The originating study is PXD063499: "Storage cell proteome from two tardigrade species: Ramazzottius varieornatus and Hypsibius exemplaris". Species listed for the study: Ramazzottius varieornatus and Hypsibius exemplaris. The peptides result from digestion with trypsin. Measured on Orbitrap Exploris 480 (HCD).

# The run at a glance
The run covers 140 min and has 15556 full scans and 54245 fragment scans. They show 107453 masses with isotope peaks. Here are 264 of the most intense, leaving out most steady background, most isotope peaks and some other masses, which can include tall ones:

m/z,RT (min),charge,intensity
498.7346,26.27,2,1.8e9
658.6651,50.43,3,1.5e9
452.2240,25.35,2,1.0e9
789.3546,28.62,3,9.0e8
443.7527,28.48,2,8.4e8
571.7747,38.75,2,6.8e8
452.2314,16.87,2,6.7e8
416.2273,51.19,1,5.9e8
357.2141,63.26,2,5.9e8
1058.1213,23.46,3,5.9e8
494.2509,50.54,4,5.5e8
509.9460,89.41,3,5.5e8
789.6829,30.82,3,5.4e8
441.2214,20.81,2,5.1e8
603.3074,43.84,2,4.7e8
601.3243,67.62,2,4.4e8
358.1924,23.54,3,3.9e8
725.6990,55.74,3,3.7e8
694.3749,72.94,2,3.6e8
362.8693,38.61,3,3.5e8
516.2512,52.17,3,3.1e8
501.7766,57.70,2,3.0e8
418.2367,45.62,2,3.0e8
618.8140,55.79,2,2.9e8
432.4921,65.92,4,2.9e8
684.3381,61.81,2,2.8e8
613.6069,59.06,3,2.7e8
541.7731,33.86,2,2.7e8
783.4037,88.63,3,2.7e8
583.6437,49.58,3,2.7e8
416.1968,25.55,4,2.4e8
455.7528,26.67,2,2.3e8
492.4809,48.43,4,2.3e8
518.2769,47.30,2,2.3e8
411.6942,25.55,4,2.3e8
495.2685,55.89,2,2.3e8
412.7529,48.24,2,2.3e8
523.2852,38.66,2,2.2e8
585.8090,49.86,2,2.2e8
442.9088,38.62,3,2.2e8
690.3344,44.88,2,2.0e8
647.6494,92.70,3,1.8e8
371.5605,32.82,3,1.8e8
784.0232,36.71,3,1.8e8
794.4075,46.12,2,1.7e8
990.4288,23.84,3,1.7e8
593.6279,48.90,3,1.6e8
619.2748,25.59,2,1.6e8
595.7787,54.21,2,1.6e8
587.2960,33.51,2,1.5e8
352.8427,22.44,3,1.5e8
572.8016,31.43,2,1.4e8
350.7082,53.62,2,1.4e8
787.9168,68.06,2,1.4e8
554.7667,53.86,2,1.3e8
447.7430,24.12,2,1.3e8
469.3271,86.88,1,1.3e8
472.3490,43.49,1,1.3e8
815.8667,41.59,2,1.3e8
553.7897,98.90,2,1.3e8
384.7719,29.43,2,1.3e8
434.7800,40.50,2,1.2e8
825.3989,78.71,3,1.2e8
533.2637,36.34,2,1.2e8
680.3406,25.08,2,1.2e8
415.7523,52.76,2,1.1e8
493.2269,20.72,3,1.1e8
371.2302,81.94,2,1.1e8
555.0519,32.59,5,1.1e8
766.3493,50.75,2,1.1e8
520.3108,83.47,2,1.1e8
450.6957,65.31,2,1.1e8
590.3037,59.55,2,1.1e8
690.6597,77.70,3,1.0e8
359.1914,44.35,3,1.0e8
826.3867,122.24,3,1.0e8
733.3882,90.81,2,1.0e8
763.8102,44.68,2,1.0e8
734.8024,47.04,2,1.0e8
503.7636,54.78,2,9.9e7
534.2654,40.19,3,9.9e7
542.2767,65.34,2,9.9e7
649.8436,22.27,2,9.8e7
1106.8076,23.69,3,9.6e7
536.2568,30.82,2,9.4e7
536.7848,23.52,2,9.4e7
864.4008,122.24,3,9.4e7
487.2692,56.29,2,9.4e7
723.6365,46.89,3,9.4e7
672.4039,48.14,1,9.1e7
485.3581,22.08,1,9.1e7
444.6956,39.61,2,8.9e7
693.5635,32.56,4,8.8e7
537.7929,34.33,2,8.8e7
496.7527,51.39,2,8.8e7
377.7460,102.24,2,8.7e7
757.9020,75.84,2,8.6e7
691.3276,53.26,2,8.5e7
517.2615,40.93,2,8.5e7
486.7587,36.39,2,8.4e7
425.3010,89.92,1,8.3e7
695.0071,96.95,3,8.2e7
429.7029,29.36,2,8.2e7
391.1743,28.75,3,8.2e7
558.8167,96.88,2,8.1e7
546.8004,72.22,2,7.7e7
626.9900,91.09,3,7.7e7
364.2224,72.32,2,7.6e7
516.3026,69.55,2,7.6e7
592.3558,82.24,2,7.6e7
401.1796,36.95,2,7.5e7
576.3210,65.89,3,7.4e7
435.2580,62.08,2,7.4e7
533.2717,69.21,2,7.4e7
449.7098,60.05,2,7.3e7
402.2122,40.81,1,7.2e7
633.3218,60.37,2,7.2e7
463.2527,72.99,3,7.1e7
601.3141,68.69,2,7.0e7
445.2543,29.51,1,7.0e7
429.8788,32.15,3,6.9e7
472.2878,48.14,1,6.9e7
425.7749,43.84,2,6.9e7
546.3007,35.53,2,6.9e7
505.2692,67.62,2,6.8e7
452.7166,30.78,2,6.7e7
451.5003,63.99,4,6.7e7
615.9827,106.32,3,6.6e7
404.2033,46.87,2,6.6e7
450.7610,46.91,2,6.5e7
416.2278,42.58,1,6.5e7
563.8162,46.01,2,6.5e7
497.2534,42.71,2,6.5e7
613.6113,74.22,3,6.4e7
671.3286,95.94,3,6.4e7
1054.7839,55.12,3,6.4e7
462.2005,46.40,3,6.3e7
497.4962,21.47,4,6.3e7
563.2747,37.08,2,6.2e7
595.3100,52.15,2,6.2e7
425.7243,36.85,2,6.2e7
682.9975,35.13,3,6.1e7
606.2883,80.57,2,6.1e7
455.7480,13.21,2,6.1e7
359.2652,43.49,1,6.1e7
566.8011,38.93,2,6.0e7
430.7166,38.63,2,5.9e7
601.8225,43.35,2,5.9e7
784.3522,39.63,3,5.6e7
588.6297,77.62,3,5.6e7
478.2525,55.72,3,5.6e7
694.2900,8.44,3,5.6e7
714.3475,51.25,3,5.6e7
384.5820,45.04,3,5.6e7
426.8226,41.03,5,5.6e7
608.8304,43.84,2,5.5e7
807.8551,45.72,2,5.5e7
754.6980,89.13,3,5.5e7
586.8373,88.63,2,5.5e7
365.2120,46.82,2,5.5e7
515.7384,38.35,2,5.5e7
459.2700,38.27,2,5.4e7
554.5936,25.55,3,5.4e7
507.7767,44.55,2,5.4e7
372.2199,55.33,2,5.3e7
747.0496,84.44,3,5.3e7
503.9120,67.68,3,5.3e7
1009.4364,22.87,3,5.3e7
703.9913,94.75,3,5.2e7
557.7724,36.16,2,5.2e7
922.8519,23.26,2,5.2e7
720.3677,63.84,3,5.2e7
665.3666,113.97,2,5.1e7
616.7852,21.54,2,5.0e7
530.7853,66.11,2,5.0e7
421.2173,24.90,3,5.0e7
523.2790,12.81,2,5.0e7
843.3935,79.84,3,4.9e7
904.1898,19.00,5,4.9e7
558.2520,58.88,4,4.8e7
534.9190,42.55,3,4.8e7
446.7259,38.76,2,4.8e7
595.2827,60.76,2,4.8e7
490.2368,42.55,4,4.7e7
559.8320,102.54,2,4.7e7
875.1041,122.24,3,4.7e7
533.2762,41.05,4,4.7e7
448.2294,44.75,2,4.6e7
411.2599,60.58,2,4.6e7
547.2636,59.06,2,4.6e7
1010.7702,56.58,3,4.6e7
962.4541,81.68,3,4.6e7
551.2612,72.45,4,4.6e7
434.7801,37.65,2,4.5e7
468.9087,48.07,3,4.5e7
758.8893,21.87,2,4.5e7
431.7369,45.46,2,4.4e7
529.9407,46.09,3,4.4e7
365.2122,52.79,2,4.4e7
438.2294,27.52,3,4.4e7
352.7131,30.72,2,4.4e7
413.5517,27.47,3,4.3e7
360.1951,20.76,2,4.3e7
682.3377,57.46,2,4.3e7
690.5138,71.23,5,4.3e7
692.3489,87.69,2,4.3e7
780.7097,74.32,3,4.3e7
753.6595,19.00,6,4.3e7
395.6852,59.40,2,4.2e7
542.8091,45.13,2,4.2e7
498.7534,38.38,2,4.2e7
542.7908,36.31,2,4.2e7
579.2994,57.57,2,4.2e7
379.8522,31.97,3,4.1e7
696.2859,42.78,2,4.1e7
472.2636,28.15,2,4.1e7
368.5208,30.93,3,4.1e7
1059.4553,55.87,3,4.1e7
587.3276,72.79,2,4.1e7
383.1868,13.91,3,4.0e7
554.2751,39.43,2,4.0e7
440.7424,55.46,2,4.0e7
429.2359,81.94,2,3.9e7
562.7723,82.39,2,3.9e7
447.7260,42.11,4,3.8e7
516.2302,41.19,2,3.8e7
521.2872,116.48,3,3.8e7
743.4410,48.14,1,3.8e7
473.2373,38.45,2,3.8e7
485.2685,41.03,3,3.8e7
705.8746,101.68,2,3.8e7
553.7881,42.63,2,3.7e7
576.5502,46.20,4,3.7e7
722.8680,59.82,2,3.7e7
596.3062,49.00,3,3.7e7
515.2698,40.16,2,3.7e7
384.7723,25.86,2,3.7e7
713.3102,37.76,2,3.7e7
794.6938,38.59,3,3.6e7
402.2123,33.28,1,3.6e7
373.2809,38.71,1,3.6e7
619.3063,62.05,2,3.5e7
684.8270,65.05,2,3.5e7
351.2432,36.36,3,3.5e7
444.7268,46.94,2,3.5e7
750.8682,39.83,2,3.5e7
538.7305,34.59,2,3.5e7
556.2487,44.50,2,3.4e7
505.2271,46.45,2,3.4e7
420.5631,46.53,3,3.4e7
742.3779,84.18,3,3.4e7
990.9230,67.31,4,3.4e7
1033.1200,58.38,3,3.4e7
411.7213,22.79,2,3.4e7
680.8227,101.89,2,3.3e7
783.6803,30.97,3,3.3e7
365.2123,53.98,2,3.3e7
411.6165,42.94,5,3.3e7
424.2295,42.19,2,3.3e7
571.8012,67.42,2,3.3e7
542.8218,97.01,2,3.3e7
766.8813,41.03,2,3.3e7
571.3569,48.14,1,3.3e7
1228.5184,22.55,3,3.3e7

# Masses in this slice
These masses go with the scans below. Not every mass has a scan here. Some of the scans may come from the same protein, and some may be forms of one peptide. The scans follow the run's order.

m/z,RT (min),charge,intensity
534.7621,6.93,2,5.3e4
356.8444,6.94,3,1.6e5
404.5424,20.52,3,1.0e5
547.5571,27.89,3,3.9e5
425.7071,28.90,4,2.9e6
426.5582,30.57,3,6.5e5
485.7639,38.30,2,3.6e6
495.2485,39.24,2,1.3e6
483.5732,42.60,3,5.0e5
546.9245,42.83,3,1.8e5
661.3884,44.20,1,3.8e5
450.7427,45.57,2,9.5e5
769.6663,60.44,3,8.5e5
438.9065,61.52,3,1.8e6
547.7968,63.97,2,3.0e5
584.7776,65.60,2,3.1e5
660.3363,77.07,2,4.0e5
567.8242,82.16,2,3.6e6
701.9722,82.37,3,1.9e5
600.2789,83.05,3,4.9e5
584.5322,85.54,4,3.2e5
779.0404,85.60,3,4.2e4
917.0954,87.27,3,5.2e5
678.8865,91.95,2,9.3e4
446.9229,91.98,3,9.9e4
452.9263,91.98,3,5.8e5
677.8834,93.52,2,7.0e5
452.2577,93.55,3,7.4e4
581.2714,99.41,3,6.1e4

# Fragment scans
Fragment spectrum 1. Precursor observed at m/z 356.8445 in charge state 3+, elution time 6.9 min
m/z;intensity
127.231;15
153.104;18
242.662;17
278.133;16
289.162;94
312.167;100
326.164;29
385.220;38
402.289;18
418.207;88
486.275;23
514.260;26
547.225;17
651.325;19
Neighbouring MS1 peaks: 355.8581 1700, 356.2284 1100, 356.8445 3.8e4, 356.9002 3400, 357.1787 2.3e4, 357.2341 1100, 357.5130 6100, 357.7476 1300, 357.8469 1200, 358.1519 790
Best hit: IRDEHEGGR [0.99]
Fragment ions: 278.133: y5^2+ | 289.162: y3 | 326.164: b5^2+ | 385.220: b3 | 418.207: y4 | 514.260: b4 | 651.325: b5

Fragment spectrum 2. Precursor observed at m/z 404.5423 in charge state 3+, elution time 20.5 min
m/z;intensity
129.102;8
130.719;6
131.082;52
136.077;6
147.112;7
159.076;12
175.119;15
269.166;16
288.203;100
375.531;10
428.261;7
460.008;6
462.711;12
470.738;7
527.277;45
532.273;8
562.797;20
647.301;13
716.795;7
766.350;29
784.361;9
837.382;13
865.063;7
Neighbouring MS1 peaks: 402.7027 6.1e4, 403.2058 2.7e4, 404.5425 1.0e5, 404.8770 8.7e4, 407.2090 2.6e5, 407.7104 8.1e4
Best hit: SALRHDEDLR [0.99]
Fragment ions: 131.082: a2 | 159.076: b2 | 175.119: y1 | 288.203: y2 | 375.531: y9^3+ | 428.261: b4 | 462.711: b8^2+ | 470.738: y7^2+ | 527.277: y8^2+ | 532.273: y4 | 562.797: y9^2+ | 647.301: y5 | 766.350: y6-H2O | 784.361: y6

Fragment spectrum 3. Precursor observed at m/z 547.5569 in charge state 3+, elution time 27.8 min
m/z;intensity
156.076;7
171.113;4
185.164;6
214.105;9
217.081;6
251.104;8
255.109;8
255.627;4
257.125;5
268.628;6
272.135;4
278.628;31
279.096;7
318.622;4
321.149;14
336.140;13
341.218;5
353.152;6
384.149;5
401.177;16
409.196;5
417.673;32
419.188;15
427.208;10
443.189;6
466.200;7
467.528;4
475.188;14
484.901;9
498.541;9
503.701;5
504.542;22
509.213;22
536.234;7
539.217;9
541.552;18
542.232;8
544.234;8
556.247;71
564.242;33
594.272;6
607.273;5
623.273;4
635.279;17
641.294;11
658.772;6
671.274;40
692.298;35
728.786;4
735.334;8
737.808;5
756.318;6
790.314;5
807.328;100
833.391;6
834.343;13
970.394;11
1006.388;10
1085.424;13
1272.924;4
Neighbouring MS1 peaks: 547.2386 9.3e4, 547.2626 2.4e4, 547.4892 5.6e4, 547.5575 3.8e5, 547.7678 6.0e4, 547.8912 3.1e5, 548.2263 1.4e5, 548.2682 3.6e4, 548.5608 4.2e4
Best hit: DREYAGDYDHRDE [0.99]
Fragment ions: 251.104: internal DY-CO | 255.109: b2-NH3 | 272.135: b2 | 278.628: y4^2+ | 279.096: internal DY | 336.140: y5^2+ | 384.149: b3-NH3 | 401.177: b3 | 409.196: internal DHR | 417.673: y6^2+ | 419.188: y3 | 475.188: y7^2+ | 503.701: y8^2+ | 509.213: y12^3+ | 539.217: y9^2+ | 541.552: precursor-H2O^3+ | 556.247: y4 | 564.242: b4 | 635.279: b5 | 671.274: y5 | 692.298: b6 | 807.328: b7 | 834.343: y6 | 970.394: b8 | 1006.388: y8 | 1085.424: b9

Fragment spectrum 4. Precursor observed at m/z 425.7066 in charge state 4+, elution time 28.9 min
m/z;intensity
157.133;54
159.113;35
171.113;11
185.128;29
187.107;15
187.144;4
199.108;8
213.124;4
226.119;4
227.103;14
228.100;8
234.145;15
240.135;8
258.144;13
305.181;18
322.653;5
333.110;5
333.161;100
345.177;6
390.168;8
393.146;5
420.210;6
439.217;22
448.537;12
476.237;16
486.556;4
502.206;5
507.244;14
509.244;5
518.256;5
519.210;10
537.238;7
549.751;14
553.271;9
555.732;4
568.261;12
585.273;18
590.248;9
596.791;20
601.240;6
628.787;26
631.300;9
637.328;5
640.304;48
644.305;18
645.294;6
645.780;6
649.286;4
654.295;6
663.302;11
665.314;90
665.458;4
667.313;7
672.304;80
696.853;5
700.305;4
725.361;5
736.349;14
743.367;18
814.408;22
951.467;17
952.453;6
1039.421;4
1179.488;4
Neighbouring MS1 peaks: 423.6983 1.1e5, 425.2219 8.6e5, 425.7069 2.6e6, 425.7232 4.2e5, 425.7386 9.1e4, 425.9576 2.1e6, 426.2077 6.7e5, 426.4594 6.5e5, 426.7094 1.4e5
Best hit: VSGLSSAM(+15.99)HAVHSDASK [0.99]
Fragment ions: 159.113: a2 | 187.107: b2 | 226.119: b3-H2O | 234.145: y2 | 240.135: internal SGL-H2O | 258.144: internal SGL | 305.181: y3 | 322.653: y6^2+ | 345.177: internal SGLS | 393.146: internal SSAM(+15.99) | 420.210: y4 | 448.537: y13^3+ | 476.237: y9^2+ | 507.244: y5 | 549.751: y10^2+ | 553.271: y11-CH4SO^2+ | 585.273: y11^2+ | 596.791: y12-CH4SO^2+ | 628.787: y12^2+ | 640.304: y13-CH4SO^2+ | 644.305: y6 | 663.302: y13-H2O^2+ | 672.304: y13^2+ | 725.361: y7-H2O | 743.367: y7 | 814.408: y8 | 951.467: y9

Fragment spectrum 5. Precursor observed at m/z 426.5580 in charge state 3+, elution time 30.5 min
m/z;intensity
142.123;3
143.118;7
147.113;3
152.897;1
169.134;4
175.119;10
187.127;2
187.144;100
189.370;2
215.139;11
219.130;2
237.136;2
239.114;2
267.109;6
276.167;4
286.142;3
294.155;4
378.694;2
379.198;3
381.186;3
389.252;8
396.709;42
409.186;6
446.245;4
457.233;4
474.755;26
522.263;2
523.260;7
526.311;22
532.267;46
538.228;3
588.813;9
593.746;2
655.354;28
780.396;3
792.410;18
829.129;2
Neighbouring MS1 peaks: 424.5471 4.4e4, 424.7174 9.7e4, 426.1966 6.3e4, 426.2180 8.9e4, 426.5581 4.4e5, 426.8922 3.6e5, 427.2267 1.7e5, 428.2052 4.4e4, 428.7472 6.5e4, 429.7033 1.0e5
Best hit: TLDGVHEHLTR [0.99]
Fragment ions: 175.119: y1 | 187.144: a2 | 215.139: b2 | 237.136: internal VH | 239.114: internal HE-CO | 267.109: internal HE | 276.167: y2 | 286.142: internal LDG | 294.155: internal GVH | 389.252: y3 | 396.709: y6^2+ | 409.186: internal DGVH | 446.245: y7^2+ | 474.755: y8^2+ | 523.260: y9-H2O^2+ | 526.311: y4 | 532.267: y9^2+ | 588.813: y10^2+ | 655.354: y5 | 792.410: y6

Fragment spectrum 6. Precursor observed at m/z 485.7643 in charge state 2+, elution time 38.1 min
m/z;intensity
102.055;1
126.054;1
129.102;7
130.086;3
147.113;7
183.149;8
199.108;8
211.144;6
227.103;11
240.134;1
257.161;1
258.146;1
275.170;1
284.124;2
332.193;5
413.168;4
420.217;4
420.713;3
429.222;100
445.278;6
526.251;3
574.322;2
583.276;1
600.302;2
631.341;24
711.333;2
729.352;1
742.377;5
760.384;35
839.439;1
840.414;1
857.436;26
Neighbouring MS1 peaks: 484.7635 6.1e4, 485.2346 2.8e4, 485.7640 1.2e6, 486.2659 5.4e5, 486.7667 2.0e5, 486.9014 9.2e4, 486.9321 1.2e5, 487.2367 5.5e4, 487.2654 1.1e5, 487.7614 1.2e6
Best hit: LPEGELGQK [0.99]
Fragment ions: 102.055: imm E | 129.102: y1-H2O | 130.086: y1-NH3 | 147.113: y1 | 183.149: a2 | 199.108: internal PE-CO | 211.144: b2 | 227.103: internal PE | 257.161: y2-H2O | 258.146: y2-NH3 | 275.170: y2 | 284.124: internal PEG | 332.193: y3 | 413.168: internal PEGE | 420.217: y8-H2O^2+ | 420.713: y8-NH3^2+ | 429.222: y8^2+ | 445.278: y4 | 526.251: b5 | 574.322: y5 | 583.276: internal PEGELG | 631.341: y6 | 742.377: y7-H2O | 760.384: y7 | 840.414: y8-NH3 | 857.436: y8

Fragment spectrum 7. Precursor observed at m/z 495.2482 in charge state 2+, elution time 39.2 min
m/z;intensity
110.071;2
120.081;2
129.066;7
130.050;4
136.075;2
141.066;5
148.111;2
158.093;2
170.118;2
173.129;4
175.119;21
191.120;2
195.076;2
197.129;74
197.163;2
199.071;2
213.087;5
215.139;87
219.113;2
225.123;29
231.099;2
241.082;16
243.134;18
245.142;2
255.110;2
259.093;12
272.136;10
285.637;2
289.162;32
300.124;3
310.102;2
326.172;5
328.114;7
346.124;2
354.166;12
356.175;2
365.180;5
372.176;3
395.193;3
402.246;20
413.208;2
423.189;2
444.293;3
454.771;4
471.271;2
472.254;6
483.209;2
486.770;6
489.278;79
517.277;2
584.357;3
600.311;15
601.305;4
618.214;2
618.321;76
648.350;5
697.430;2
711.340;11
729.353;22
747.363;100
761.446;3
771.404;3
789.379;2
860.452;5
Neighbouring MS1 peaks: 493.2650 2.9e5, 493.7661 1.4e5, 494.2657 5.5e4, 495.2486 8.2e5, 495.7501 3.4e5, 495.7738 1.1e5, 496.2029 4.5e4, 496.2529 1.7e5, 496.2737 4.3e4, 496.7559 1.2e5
Best hit: ELEESLNR [0.99]
Fragment ions: 158.093: y1-NH3 | 175.119: y1 | 215.139: a2 | 225.123: b2-H2O | 231.099: internal EE-CO | 241.082: internal EE-H2O | 243.134: b2 | 245.142: y4^2+ | 259.093: internal EE | 272.136: y2-NH3 | 289.162: y2 | 328.114: internal EES-H2O | 346.124: internal EES | 354.166: b3-H2O | 365.180: y6-H2O^2+ | 372.176: b3 | 402.246: y3 | 471.271: y4-H2O | 472.254: y4-NH3 | 483.209: b4-H2O | 489.278: y4 | 600.311: y5-H2O | 618.321: y5 | 729.353: y6-H2O | 747.363: y6 | 860.452: y7

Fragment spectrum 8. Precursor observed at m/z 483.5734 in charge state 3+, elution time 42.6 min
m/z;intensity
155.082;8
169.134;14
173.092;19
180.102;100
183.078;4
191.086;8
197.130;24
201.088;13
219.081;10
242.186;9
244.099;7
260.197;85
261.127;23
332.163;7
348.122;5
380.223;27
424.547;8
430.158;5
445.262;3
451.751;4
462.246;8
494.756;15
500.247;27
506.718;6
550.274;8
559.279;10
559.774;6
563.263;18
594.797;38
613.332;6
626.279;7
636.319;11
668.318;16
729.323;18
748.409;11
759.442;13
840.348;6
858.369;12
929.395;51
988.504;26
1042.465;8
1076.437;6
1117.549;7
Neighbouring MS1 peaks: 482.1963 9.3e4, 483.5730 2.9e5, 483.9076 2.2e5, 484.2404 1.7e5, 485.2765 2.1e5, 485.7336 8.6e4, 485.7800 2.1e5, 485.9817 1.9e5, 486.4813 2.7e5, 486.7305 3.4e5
Best hit: LM(+15.99)AEGGDVREDLK [0.99]
Fragment ions: 197.130: b2-CH4SO | 242.186: y2-H2O | 260.197: y2 | 261.127: b2 | 332.163: b3 | 348.122: internal M(+15.99)AE | 380.223: y6^2+ | 494.756: y9^2+ | 500.247: internal DVRE | 550.274: y10-H2O^2+ | 559.279: y10^2+ | 594.797: y11^2+ | 626.279: b7-CH4SO | 636.319: y12-CH4SO^2+ | 668.318: y12^2+ | 759.442: y6 | 988.504: y9 | 1117.549: y10

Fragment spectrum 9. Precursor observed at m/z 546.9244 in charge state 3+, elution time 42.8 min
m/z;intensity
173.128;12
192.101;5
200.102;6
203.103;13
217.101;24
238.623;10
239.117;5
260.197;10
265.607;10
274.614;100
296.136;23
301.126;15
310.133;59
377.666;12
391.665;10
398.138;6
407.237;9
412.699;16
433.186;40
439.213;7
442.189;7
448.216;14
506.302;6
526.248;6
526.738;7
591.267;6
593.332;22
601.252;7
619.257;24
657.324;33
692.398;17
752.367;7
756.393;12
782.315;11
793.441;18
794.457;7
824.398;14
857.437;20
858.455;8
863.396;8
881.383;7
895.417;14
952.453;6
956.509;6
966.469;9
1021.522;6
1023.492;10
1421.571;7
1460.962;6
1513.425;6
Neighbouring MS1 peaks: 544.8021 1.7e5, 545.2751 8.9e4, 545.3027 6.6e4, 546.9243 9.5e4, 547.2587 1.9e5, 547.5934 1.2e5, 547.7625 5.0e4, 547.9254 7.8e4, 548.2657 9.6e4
Best hit: HTGHDAYTVSYM(+15.99)LK [0.99]
Fragment ions: 217.101: b4^2+ | 239.117: b2 | 260.197: y2 | 265.607: b5-H2O^2+ | 274.614: b5^2+ | 296.136: b3 | 301.126: b6-H2O^2+ | 310.133: b6^2+ | 391.665: b7^2+ | 398.138: internal SYM(+15.99) | 407.237: y3 | 442.189: b8^2+ | 591.267: a6 | 593.332: y5-CH4SO | 601.252: b6-H2O | 619.257: b6 | 657.324: y5 | 692.398: y6-CH4SO | 756.393: y6 | 782.315: b7 | 793.441: y7-CH4SO | 857.437: y7 | 956.509: y8-CH4SO

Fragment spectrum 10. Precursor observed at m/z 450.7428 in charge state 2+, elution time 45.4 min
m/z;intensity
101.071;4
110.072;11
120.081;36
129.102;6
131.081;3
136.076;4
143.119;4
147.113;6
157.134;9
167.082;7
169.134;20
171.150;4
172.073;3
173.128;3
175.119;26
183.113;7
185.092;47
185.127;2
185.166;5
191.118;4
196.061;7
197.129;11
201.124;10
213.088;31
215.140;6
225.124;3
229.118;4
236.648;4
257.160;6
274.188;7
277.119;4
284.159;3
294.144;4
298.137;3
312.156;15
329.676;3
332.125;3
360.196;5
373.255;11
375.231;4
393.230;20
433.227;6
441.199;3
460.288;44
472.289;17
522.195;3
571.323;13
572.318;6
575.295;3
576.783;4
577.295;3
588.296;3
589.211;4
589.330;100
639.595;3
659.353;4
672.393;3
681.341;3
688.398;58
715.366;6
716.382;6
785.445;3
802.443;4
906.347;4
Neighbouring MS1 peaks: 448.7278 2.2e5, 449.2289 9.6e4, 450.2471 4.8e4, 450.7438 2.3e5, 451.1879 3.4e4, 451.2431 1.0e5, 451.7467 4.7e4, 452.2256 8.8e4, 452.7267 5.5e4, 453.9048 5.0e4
Best hit: DPVESVVR [0.99]
Fragment ions: 169.134: internal PV-CO | 175.119: y1 | 185.092: a2 | 197.129: internal PV | 201.124: internal VE-CO | 213.088: b2 | 229.118: internal VE | 257.160: y2-NH3 | 274.188: y2 | 284.159: a3 | 294.144: b3-H2O | 312.156: b3 | 373.255: y3 | 393.230: y7^2+ | 441.199: b4 | 460.288: y4 | 571.323: y5-H2O | 589.330: y5 | 688.398: y6 | 785.445: y7

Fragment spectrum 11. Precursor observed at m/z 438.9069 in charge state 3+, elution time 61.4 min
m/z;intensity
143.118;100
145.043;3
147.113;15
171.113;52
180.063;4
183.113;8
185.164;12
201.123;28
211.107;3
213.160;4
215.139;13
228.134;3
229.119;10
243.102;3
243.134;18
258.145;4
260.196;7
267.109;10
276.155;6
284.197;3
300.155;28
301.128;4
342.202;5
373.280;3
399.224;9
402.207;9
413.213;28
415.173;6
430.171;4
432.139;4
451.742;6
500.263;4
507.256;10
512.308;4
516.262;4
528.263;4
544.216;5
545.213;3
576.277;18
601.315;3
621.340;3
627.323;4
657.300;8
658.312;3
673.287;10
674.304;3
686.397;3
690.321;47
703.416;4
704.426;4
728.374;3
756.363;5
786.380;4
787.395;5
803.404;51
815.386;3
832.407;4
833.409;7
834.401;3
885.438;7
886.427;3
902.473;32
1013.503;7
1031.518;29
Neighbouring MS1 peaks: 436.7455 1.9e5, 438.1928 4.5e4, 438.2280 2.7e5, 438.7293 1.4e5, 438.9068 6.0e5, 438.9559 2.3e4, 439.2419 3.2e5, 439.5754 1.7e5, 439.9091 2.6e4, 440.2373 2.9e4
Best hit: LGIEVINYHEK [0.99]
Fragment ions: 143.118: a2 | 147.113: y1 | 171.113: b2 | 185.164: internal VI-CO | 201.123: internal EV-CO | 211.107: internal EV-H2O | 213.160: internal VI | 215.139: internal IE-CO | 228.134: internal IN | 229.119: internal EV | 243.134: internal IE | 258.145: y2-H2O | 267.109: internal HE | 276.155: y2 | 284.197: b3 | 300.155: internal GIE | 301.128: internal YH | 342.202: internal IEV | 399.224: internal GIEV | 402.207: y6^2+ | 413.213: y3 | 415.173: internal NYH | 430.171: internal YHE | 451.742: y7^2+ | 507.256: y8-H2O^2+ | 512.308: b5 | 516.262: y8^2+ | 544.216: internal NYHE | 576.277: y4 | 601.315: y10^2+ | 690.321: y5 | 786.380: y6-NH3 | 803.404: y6 | 885.438: y7-NH3 | 902.473: y7 | 1013.503: y8-H2O | 1031.518: y8

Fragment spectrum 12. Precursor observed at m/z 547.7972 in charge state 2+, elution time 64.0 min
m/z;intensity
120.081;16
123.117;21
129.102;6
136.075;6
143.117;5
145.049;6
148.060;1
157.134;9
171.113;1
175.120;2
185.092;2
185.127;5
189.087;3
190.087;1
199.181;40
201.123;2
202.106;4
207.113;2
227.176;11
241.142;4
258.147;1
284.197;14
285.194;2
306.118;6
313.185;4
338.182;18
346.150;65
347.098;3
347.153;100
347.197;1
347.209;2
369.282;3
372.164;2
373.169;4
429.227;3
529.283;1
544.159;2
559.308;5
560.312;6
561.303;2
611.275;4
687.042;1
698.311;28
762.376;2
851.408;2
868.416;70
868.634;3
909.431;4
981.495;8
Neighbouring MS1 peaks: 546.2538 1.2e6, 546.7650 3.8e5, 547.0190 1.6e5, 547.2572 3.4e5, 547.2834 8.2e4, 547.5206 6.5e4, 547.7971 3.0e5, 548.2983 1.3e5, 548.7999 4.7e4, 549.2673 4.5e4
Best hit: IIGISGTDYR [0.90]
Fragment ions: 136.075: imm Y | 175.120: y1 | 199.181: a2 | 227.176: b2 | 258.147: internal GIS | 284.197: b3 | 338.182: y2 | 611.275: y5 | 698.311: y6 | 868.416: y8 | 981.495: y9

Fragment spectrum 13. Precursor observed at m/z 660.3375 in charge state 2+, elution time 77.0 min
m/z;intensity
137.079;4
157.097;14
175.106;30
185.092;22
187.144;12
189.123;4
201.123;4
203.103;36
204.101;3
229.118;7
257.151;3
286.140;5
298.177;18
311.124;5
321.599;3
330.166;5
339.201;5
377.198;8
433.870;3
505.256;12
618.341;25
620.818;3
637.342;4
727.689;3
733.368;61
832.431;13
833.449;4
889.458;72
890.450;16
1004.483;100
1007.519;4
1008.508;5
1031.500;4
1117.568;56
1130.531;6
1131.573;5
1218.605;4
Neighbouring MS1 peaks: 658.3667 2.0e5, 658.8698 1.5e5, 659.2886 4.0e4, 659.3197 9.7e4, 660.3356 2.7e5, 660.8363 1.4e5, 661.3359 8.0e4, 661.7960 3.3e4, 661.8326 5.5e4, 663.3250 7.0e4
Best hit: TTLDGVDLQMAR [0.99]
Fragment ions: 157.097: internal GV | 175.106: a2 | 185.092: b2-H2O | 201.123: internal LD-CO | 203.103: b2 | 229.118: internal LD | 286.140: internal LDG | 298.177: b3-H2O | 330.166: internal TLD | 377.198: y3 | 505.256: y4 | 618.341: y5 | 733.368: y6 | 832.431: y7 | 889.458: y8 | 1004.483: y9 | 1117.568: y10 | 1218.605: y11

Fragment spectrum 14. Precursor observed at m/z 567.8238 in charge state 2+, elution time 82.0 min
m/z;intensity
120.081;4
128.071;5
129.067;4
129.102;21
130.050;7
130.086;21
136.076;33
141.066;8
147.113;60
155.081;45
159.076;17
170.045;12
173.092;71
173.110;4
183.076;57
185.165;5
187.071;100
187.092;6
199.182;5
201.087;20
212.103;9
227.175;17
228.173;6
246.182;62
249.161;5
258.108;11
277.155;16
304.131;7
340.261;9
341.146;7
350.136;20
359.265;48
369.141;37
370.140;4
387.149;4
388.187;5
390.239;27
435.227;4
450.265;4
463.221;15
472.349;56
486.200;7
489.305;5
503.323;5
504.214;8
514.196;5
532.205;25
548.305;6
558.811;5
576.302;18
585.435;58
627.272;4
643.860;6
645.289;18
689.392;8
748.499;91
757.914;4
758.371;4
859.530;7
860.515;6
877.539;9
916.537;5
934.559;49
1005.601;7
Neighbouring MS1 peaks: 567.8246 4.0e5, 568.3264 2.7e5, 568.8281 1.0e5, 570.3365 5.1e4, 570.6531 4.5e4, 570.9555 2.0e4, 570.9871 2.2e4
Best hit: EAGEYLLIVK [0.99]
Fragment ions: 129.067: internal AG | 129.102: y1-H2O | 130.086: y1-NH3 | 136.076: imm Y | 147.113: y1 | 159.076: internal GE-CO | 173.092: a2 | 183.076: b2-H2O | 187.071: internal GE | 199.182: internal LL-CO | 201.087: b2 | 227.175: internal LL | 228.173: y2-H2O | 246.182: y2 | 249.161: internal YL-CO | 258.108: b3 | 277.155: internal YL | 340.261: internal LLI | 350.136: internal GEY | 359.265: y3 | 369.141: b4-H2O | 387.149: b4 | 390.239: internal YLL | 463.221: internal GEYL | 472.349: y4 | 503.323: internal YLLI | 532.205: b5-H2O | 558.811: precursor-H2O^2+ | 585.435: y5 | 645.289: b6-H2O | 748.499: y6 | 758.371: b7-H2O | 859.530: y7-H2O | 860.515: y7-NH3 | 877.539: y7 | 934.559: y8 | 1005.601: y9

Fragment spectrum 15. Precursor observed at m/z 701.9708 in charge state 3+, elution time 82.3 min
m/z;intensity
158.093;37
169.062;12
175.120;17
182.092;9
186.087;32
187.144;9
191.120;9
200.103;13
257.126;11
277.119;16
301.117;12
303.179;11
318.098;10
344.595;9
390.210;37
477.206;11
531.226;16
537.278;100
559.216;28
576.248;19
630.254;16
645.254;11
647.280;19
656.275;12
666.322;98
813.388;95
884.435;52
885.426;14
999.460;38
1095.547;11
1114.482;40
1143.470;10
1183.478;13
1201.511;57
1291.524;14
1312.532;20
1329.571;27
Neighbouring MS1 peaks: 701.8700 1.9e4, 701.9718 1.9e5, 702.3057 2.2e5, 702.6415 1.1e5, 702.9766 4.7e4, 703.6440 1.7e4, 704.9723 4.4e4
Best hit: NADGFAAQQSDDAFEFSQR [0.99]
Fragment ions: 158.093: a2 | 169.062: b2-NH3 | 175.120: y1 | 186.087: b2 | 200.103: internal AQ | 257.126: internal QQ | 277.119: internal FE | 301.117: b3 | 303.179: y2 | 390.210: y3 | 537.278: y4 | 559.216: b6-NH3 | 576.248: b6 | 630.254: b7-NH3 | 647.280: b7 | 656.275: y11-H2O^2+ | 666.322: y5 | 813.388: y6 | 884.435: y7 | 999.460: y8 | 1114.482: y9 | 1201.511: y10 | 1291.524: b13 | 1312.532: y11-NH3 | 1329.571: y11

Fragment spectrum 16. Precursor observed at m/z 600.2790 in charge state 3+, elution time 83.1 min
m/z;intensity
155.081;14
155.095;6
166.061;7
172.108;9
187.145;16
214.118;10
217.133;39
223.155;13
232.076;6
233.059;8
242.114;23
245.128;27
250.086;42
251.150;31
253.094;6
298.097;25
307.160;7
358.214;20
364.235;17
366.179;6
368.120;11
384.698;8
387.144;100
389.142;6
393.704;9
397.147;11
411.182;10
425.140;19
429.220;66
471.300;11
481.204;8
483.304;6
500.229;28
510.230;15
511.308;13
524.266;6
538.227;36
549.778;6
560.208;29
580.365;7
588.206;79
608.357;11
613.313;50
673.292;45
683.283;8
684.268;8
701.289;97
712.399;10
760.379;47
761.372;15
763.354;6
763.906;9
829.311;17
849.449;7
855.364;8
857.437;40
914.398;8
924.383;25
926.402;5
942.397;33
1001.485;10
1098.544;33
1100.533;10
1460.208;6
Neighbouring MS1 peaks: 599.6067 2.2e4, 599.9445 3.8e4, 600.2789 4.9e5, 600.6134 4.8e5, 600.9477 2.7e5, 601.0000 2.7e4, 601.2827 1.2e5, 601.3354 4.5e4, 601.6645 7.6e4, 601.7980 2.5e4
Best hit: YGDDHIPGSPFLIHC(+57.02)A [0.99]
Fragment ions: 155.081: internal PG | 217.133: internal PF-CO | 223.155: internal HI-CO | 232.076: y2-H2O | 242.114: internal PGS | 245.128: internal PF | 250.086: y2 | 251.150: internal HI | 253.094: internal DH | 298.097: internal HC(+57.02) | 307.160: y5^2+ | 358.214: internal PFL | 364.235: internal LIH | 366.179: internal DHI | 368.120: internal DDH | 387.144: y3 | 411.182: internal IHC(+57.02) | 425.140: internal GDDH | 429.220: y7^2+ | 471.300: internal PFLI | 481.204: internal DDHI | 500.229: y4 | 524.266: internal LIHC(+57.02) | 549.778: y10^2+ | 560.208: a5 | 588.206: b5 | 608.357: internal PFLIH | 613.313: y5 | 673.292: a6 | 683.283: b6-H2O | 701.289: b6 | 760.379: y6 | 855.364: b8 | 857.437: y7 | 914.398: a9 | 924.383: b9-H2O | 942.397: b9 | 1001.485: y9 | 1098.544: y10

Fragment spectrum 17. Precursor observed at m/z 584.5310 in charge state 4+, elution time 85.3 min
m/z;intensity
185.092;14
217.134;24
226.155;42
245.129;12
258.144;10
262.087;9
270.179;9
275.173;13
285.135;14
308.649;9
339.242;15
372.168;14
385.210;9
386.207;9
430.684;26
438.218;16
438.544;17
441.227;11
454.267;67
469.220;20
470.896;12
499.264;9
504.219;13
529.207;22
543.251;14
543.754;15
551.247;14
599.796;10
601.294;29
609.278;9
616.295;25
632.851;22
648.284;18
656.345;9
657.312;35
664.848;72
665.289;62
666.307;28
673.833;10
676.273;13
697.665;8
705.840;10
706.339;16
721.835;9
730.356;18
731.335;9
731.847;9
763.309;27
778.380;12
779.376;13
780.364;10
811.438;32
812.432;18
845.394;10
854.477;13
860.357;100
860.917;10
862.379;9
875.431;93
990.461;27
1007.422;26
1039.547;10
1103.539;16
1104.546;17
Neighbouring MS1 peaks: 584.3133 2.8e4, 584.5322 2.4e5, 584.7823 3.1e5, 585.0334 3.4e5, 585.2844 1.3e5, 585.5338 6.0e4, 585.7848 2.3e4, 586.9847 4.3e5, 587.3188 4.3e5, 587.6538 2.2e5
Best hit: FPSFHFEDPKLDPINM(+15.99)EQK [0.99]
Fragment ions: 217.134: a2 | 245.129: b2 | 258.144: y2-NH3 | 275.173: y2 | 308.649: b5^2+ | 339.242: internal PKL | 372.168: internal SFH | 386.207: y3-H2O | 438.218: y7^2+ | 454.267: internal DPKL | 469.220: internal PSFH | 504.219: b8^2+ | 529.207: internal HFED | 543.754: y9-NH3^2+ | 551.247: y4 | 601.294: y5-CH4SO | 616.295: b5 | 632.851: y11-CH4SO^2+ | 656.345: y11-NH3^2+ | 664.848: y11^2+ | 665.289: y5 | 697.665: y17^3+ | 721.835: b12-H2O^2+ | 778.380: y6 | 779.376: b13^2+ | 875.431: y7 | 990.461: y8 | 1007.422: b8 | 1039.547: y9-CH4SO | 1103.539: y9 | 1104.546: y9 M+1

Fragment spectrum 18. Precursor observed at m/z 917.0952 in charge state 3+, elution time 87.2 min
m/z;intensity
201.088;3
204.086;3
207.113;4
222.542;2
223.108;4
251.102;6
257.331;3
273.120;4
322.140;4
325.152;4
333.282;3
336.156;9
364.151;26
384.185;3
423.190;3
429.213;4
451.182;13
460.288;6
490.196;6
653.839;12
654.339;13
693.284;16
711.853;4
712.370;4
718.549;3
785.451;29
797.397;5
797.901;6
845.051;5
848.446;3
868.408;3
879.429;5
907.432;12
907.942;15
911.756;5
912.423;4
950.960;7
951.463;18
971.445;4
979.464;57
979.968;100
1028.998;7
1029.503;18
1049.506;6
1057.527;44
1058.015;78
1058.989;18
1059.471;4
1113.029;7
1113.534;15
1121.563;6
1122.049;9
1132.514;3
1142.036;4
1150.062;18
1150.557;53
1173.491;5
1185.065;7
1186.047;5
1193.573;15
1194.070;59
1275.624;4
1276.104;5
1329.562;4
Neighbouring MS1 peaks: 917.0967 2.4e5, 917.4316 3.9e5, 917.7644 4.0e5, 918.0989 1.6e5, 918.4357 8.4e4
Best hit: (+42.01)-SAYSGQGVGSGYATDYSRDPVESVVR [0.90]
Fragment ions: 201.088: b2 | 273.120: internal SGQ | 322.140: internal AYS | 336.156: a3 | 364.151: b3 | 423.190: a4 | 451.182: b4 | 460.288: y4 | 490.196: b5-H2O | 653.839: y11^2+ | 654.339: y11^2+ M+1 | 693.284: b7 | 785.451: y7 | 797.397: y14^2+ | 797.901: y14^2+ M+1 | 907.432: y16^2+ | 950.960: y17^2+ | 979.464: y18^2+ | 979.968: y18^2+ M+1 | 1028.998: y19^2+ | 1057.527: y20^2+ | 1113.029: y21-NH3^2+ | 1113.534: y21-NH3^2+ M+1 | 1150.062: y22^2+ | 1185.065: y23-NH3^2+ | 1193.573: y23^2+

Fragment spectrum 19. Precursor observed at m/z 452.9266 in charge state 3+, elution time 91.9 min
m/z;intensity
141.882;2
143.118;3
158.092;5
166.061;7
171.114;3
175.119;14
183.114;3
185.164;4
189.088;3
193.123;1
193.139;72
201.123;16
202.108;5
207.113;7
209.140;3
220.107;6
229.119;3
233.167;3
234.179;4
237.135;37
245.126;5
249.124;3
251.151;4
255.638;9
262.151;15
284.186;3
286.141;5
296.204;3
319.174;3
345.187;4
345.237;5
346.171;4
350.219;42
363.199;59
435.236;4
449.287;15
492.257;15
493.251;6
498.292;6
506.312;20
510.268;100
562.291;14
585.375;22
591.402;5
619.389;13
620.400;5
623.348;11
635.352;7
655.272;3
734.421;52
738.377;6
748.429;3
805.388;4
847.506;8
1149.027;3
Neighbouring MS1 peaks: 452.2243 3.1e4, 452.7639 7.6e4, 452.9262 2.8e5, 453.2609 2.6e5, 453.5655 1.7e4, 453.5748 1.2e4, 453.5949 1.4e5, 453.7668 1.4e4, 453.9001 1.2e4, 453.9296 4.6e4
Best hit: VHLVGLDIFTSR [0.99]
Fragment ions: 143.118: internal GL-CO | 158.092: y1-NH3 | 171.114: internal GL | 175.119: y1 | 189.088: internal TS | 201.123: internal LD-CO | 209.140: a2 | 229.119: internal LD | 237.135: b2 | 245.126: y2-NH3 | 249.124: internal FT | 251.151: internal HL | 255.638: y4^2+ | 262.151: y2 | 286.141: internal GLD | 345.187: y3-H2O | 346.171: y3-NH3 | 350.219: b3 | 363.199: y3 | 449.287: b4 | 492.257: y4-H2O | 506.312: b5 | 510.268: y4 | 591.402: a6 | 619.389: b6 | 623.348: y5 | 734.421: b7 | 738.377: y6 | 847.506: b8

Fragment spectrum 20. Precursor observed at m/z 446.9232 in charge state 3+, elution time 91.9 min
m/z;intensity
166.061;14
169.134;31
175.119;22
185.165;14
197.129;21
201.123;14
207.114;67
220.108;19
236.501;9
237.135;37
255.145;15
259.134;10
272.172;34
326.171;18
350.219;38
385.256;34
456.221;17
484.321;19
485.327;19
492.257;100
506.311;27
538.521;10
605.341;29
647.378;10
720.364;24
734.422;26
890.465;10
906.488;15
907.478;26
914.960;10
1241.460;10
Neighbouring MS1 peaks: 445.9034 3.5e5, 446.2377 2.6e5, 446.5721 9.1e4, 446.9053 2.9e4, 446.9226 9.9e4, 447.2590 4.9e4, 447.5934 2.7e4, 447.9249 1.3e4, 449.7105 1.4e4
Against scan 19, this peptide measures about 18.01 Da lighter. Shared peaks include scan 19's b2, b3, b5, b7 and y1. Moved by the same mass: scan 19's y4 to 492.257, y5 to 605.341, y6 to 720.364.
Best hit: VHLVGLDIFT(-18.01)SR [0.60]; VHLVGLDIFTS(-18.01)R [0.30]
Fragment ions for the leading candidate: 175.119: y1 | 237.135: b2 | 350.219: b3 | 492.257: y4 | 506.311: b5 | 605.341: y5 | 720.364: y6 | 734.422: b7 | 890.465: y8

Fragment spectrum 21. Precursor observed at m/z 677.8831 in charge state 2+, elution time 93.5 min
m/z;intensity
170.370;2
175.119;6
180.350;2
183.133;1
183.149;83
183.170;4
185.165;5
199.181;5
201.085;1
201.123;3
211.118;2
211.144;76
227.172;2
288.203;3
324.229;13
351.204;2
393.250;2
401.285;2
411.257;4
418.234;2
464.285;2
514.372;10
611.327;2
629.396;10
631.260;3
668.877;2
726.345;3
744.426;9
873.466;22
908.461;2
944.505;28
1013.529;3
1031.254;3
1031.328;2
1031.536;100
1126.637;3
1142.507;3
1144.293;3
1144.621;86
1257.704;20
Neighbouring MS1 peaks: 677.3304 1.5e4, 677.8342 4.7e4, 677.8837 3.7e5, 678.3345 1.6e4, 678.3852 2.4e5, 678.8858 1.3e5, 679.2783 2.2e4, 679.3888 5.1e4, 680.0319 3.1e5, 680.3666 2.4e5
Best hit: PLLSAEDDIILR [0.99]
Fragment ions: 175.119: y1 | 183.149: a2 | 201.085: internal AE | 201.123: internal LS | 211.144: b2 | 288.203: y2 | 324.229: b3 | 393.250: b4-H2O | 401.285: y3 | 411.257: b4 | 464.285: b5-H2O | 514.372: y4 | 629.396: y5 | 668.877: precursor-H2O^2+ | 744.426: y6 | 873.466: y7 | 944.505: y8 | 1013.529: y9-H2O | 1031.536: y9 | 1144.621: y10 | 1257.704: y11

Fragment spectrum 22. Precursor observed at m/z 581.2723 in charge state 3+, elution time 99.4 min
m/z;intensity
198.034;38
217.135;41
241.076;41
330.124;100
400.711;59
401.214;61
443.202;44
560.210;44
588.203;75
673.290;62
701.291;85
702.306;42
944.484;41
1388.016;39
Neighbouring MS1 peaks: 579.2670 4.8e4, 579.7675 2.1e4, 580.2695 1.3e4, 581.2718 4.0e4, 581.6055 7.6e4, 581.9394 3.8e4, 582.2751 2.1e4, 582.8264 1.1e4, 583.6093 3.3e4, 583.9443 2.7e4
Compared with scan 16, this peptide measures about 57.02 Da lighter. Recurring here: that scan's b5 and b6. Moved by the same mass, divided by the ion's charge: scan 16's y3 to 330.124, y4 to 443.202, y7^2+ to 400.711, y9 to 944.484.
Best hit: YGDDHIPGSPFLIHCA [0.90]
Fragment ions: 241.076: internal HC | 330.124: y3 | 400.711: y7^2+ | 401.214: y7^2+ M+1 | 443.202: y4 | 560.210: a5 | 588.203: b5 | 701.291: b6 | 944.484: y9

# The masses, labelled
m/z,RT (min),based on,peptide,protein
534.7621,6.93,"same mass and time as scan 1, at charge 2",IRDEHEGGR,Eukaryotic translation initiation factor 5A (A0A1D1VTN8)
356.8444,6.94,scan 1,IRDEHEGGR,Eukaryotic translation initiation factor 5A (A0A1D1VTN8)
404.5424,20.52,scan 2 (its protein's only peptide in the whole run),SALRHDEDLR,Fumarylacetoacetase (A0A1D1W3X0) (rests on one peptide)
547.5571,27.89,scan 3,DREYAGDYDHRDE,Uncharacterized protein (A0A1D1UKU4)
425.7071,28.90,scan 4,VSGLSSAM(+15.99)HAVHSDASK,Calponin-homology (CH) domain-containing protein (A0A1D1UVH0)
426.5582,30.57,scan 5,TLDGVHEHLTR,Uncharacterized protein (A0A1D1UKU4)
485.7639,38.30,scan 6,LPEGELGQK,Eukaryotic translation initiation factor 5A (A0A1D1VTN8)
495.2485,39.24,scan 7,ELEESLNR,Uncharacterized protein (A0A1D1UG80)
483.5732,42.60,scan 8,LM(+15.99)AEGGDVREDLK,Eukaryotic translation initiation factor 5A (A0A1D1VTN8)
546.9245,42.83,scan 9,HTGHDAYTVSYM(+15.99)LK,Calponin-homology (CH) domain-containing protein (A0A1D1UVH0)
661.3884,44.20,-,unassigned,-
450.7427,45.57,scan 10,DPVESVVR,Uncharacterized protein (A0A1D1UKU4)
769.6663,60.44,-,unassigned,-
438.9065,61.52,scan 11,LGIEVINYHEK,Enoyl reductase (ER) domain-containing protein (A0A1D1UST0)
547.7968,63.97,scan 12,IIGISGTDYR,Enoyl reductase (ER) domain-containing protein (A0A1D1UST0)
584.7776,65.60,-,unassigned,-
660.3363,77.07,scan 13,TTLDGVDLQMAR,Uncharacterized protein (A0A1D1UKU4)
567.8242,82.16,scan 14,EAGEYLLIVK,Calponin-homology (CH) domain-containing protein (A0A1D1UVH0)
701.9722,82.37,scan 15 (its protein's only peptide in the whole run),NADGFAAQQSDDAFEFSQR,Chitin-binding type-2 domain-containing protein (A0A1D1UFT8) (rests on one peptide)
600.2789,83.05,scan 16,YGDDHIPGSPFLIHC(+57.02)A,Calponin-homology (CH) domain-containing protein (A0A1D1UVH0)
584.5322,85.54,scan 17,FPSFHFEDPKLDPINM(+15.99)EQK,Uncharacterized protein (A0A1D1UG80)
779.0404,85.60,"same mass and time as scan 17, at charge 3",FPSFHFEDPKLDPINM(+15.99)EQK,Uncharacterized protein (A0A1D1UG80)
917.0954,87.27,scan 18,(+42.01)-SAYSGQGVGSGYATDYSRDPVESVVR,Uncharacterized protein (A0A1D1UKU4)
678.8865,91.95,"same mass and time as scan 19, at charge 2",VHLVGLDIFTSR,Eukaryotic translation initiation factor 5A (A0A1D1VTN8)
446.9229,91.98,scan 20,VHLVGLDIFT(-18.01)SR (site uncertain),Eukaryotic translation initiation factor 5A (A0A1D1VTN8)
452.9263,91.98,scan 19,VHLVGLDIFTSR,Eukaryotic translation initiation factor 5A (A0A1D1VTN8)
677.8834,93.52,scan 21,PLLSAEDDIILR,Enoyl reductase (ER) domain-containing protein (A0A1D1UST0)
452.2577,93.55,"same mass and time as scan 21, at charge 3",PLLSAEDDIILR,Enoyl reductase (ER) domain-containing protein (A0A1D1UST0)
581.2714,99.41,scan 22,YGDDHIPGSPFLIHCA,Calponin-homology (CH) domain-containing protein (A0A1D1UVH0)

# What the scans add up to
- Scans 1, 6, 8, 19 and 20: 4 peptides of Eukaryotic translation initiation factor 5A (RvY_12917-1, A0A1D1VTN8). These scans cover residues 60-71 and 106-136 of its 162 residues.
- Scans 3, 5, 10, 13 and 18: 5 peptides of Uncharacterized protein (RvY_02765-1, A0A1D1UKU4). These scans cover residues 2-27, 84-95, 224-234 and 356-368 of its 368 residues.
- Scans 4, 9, 14, 16 and 22: 4 peptides of Calponin-homology (CH) domain-containing protein (RvY_05566-1, A0A1D1UVH0). These scans cover residues 2172-2188 and 2237-2276 of its 2276 residues.
- Scans 7 and 17: 2 peptides of Uncharacterized protein (RvY_01156-1, A0A1D1UG80). These scans cover residues 64-71 and 87-105 of its 105 residues.
- Scans 11, 12 and 21: 3 peptides of Enoyl reductase (ER) domain-containing protein (RvY_04787-1, A0A1D1UST0). These scans cover residues 65-76, 255-264 and 272-282 of its 473 residues.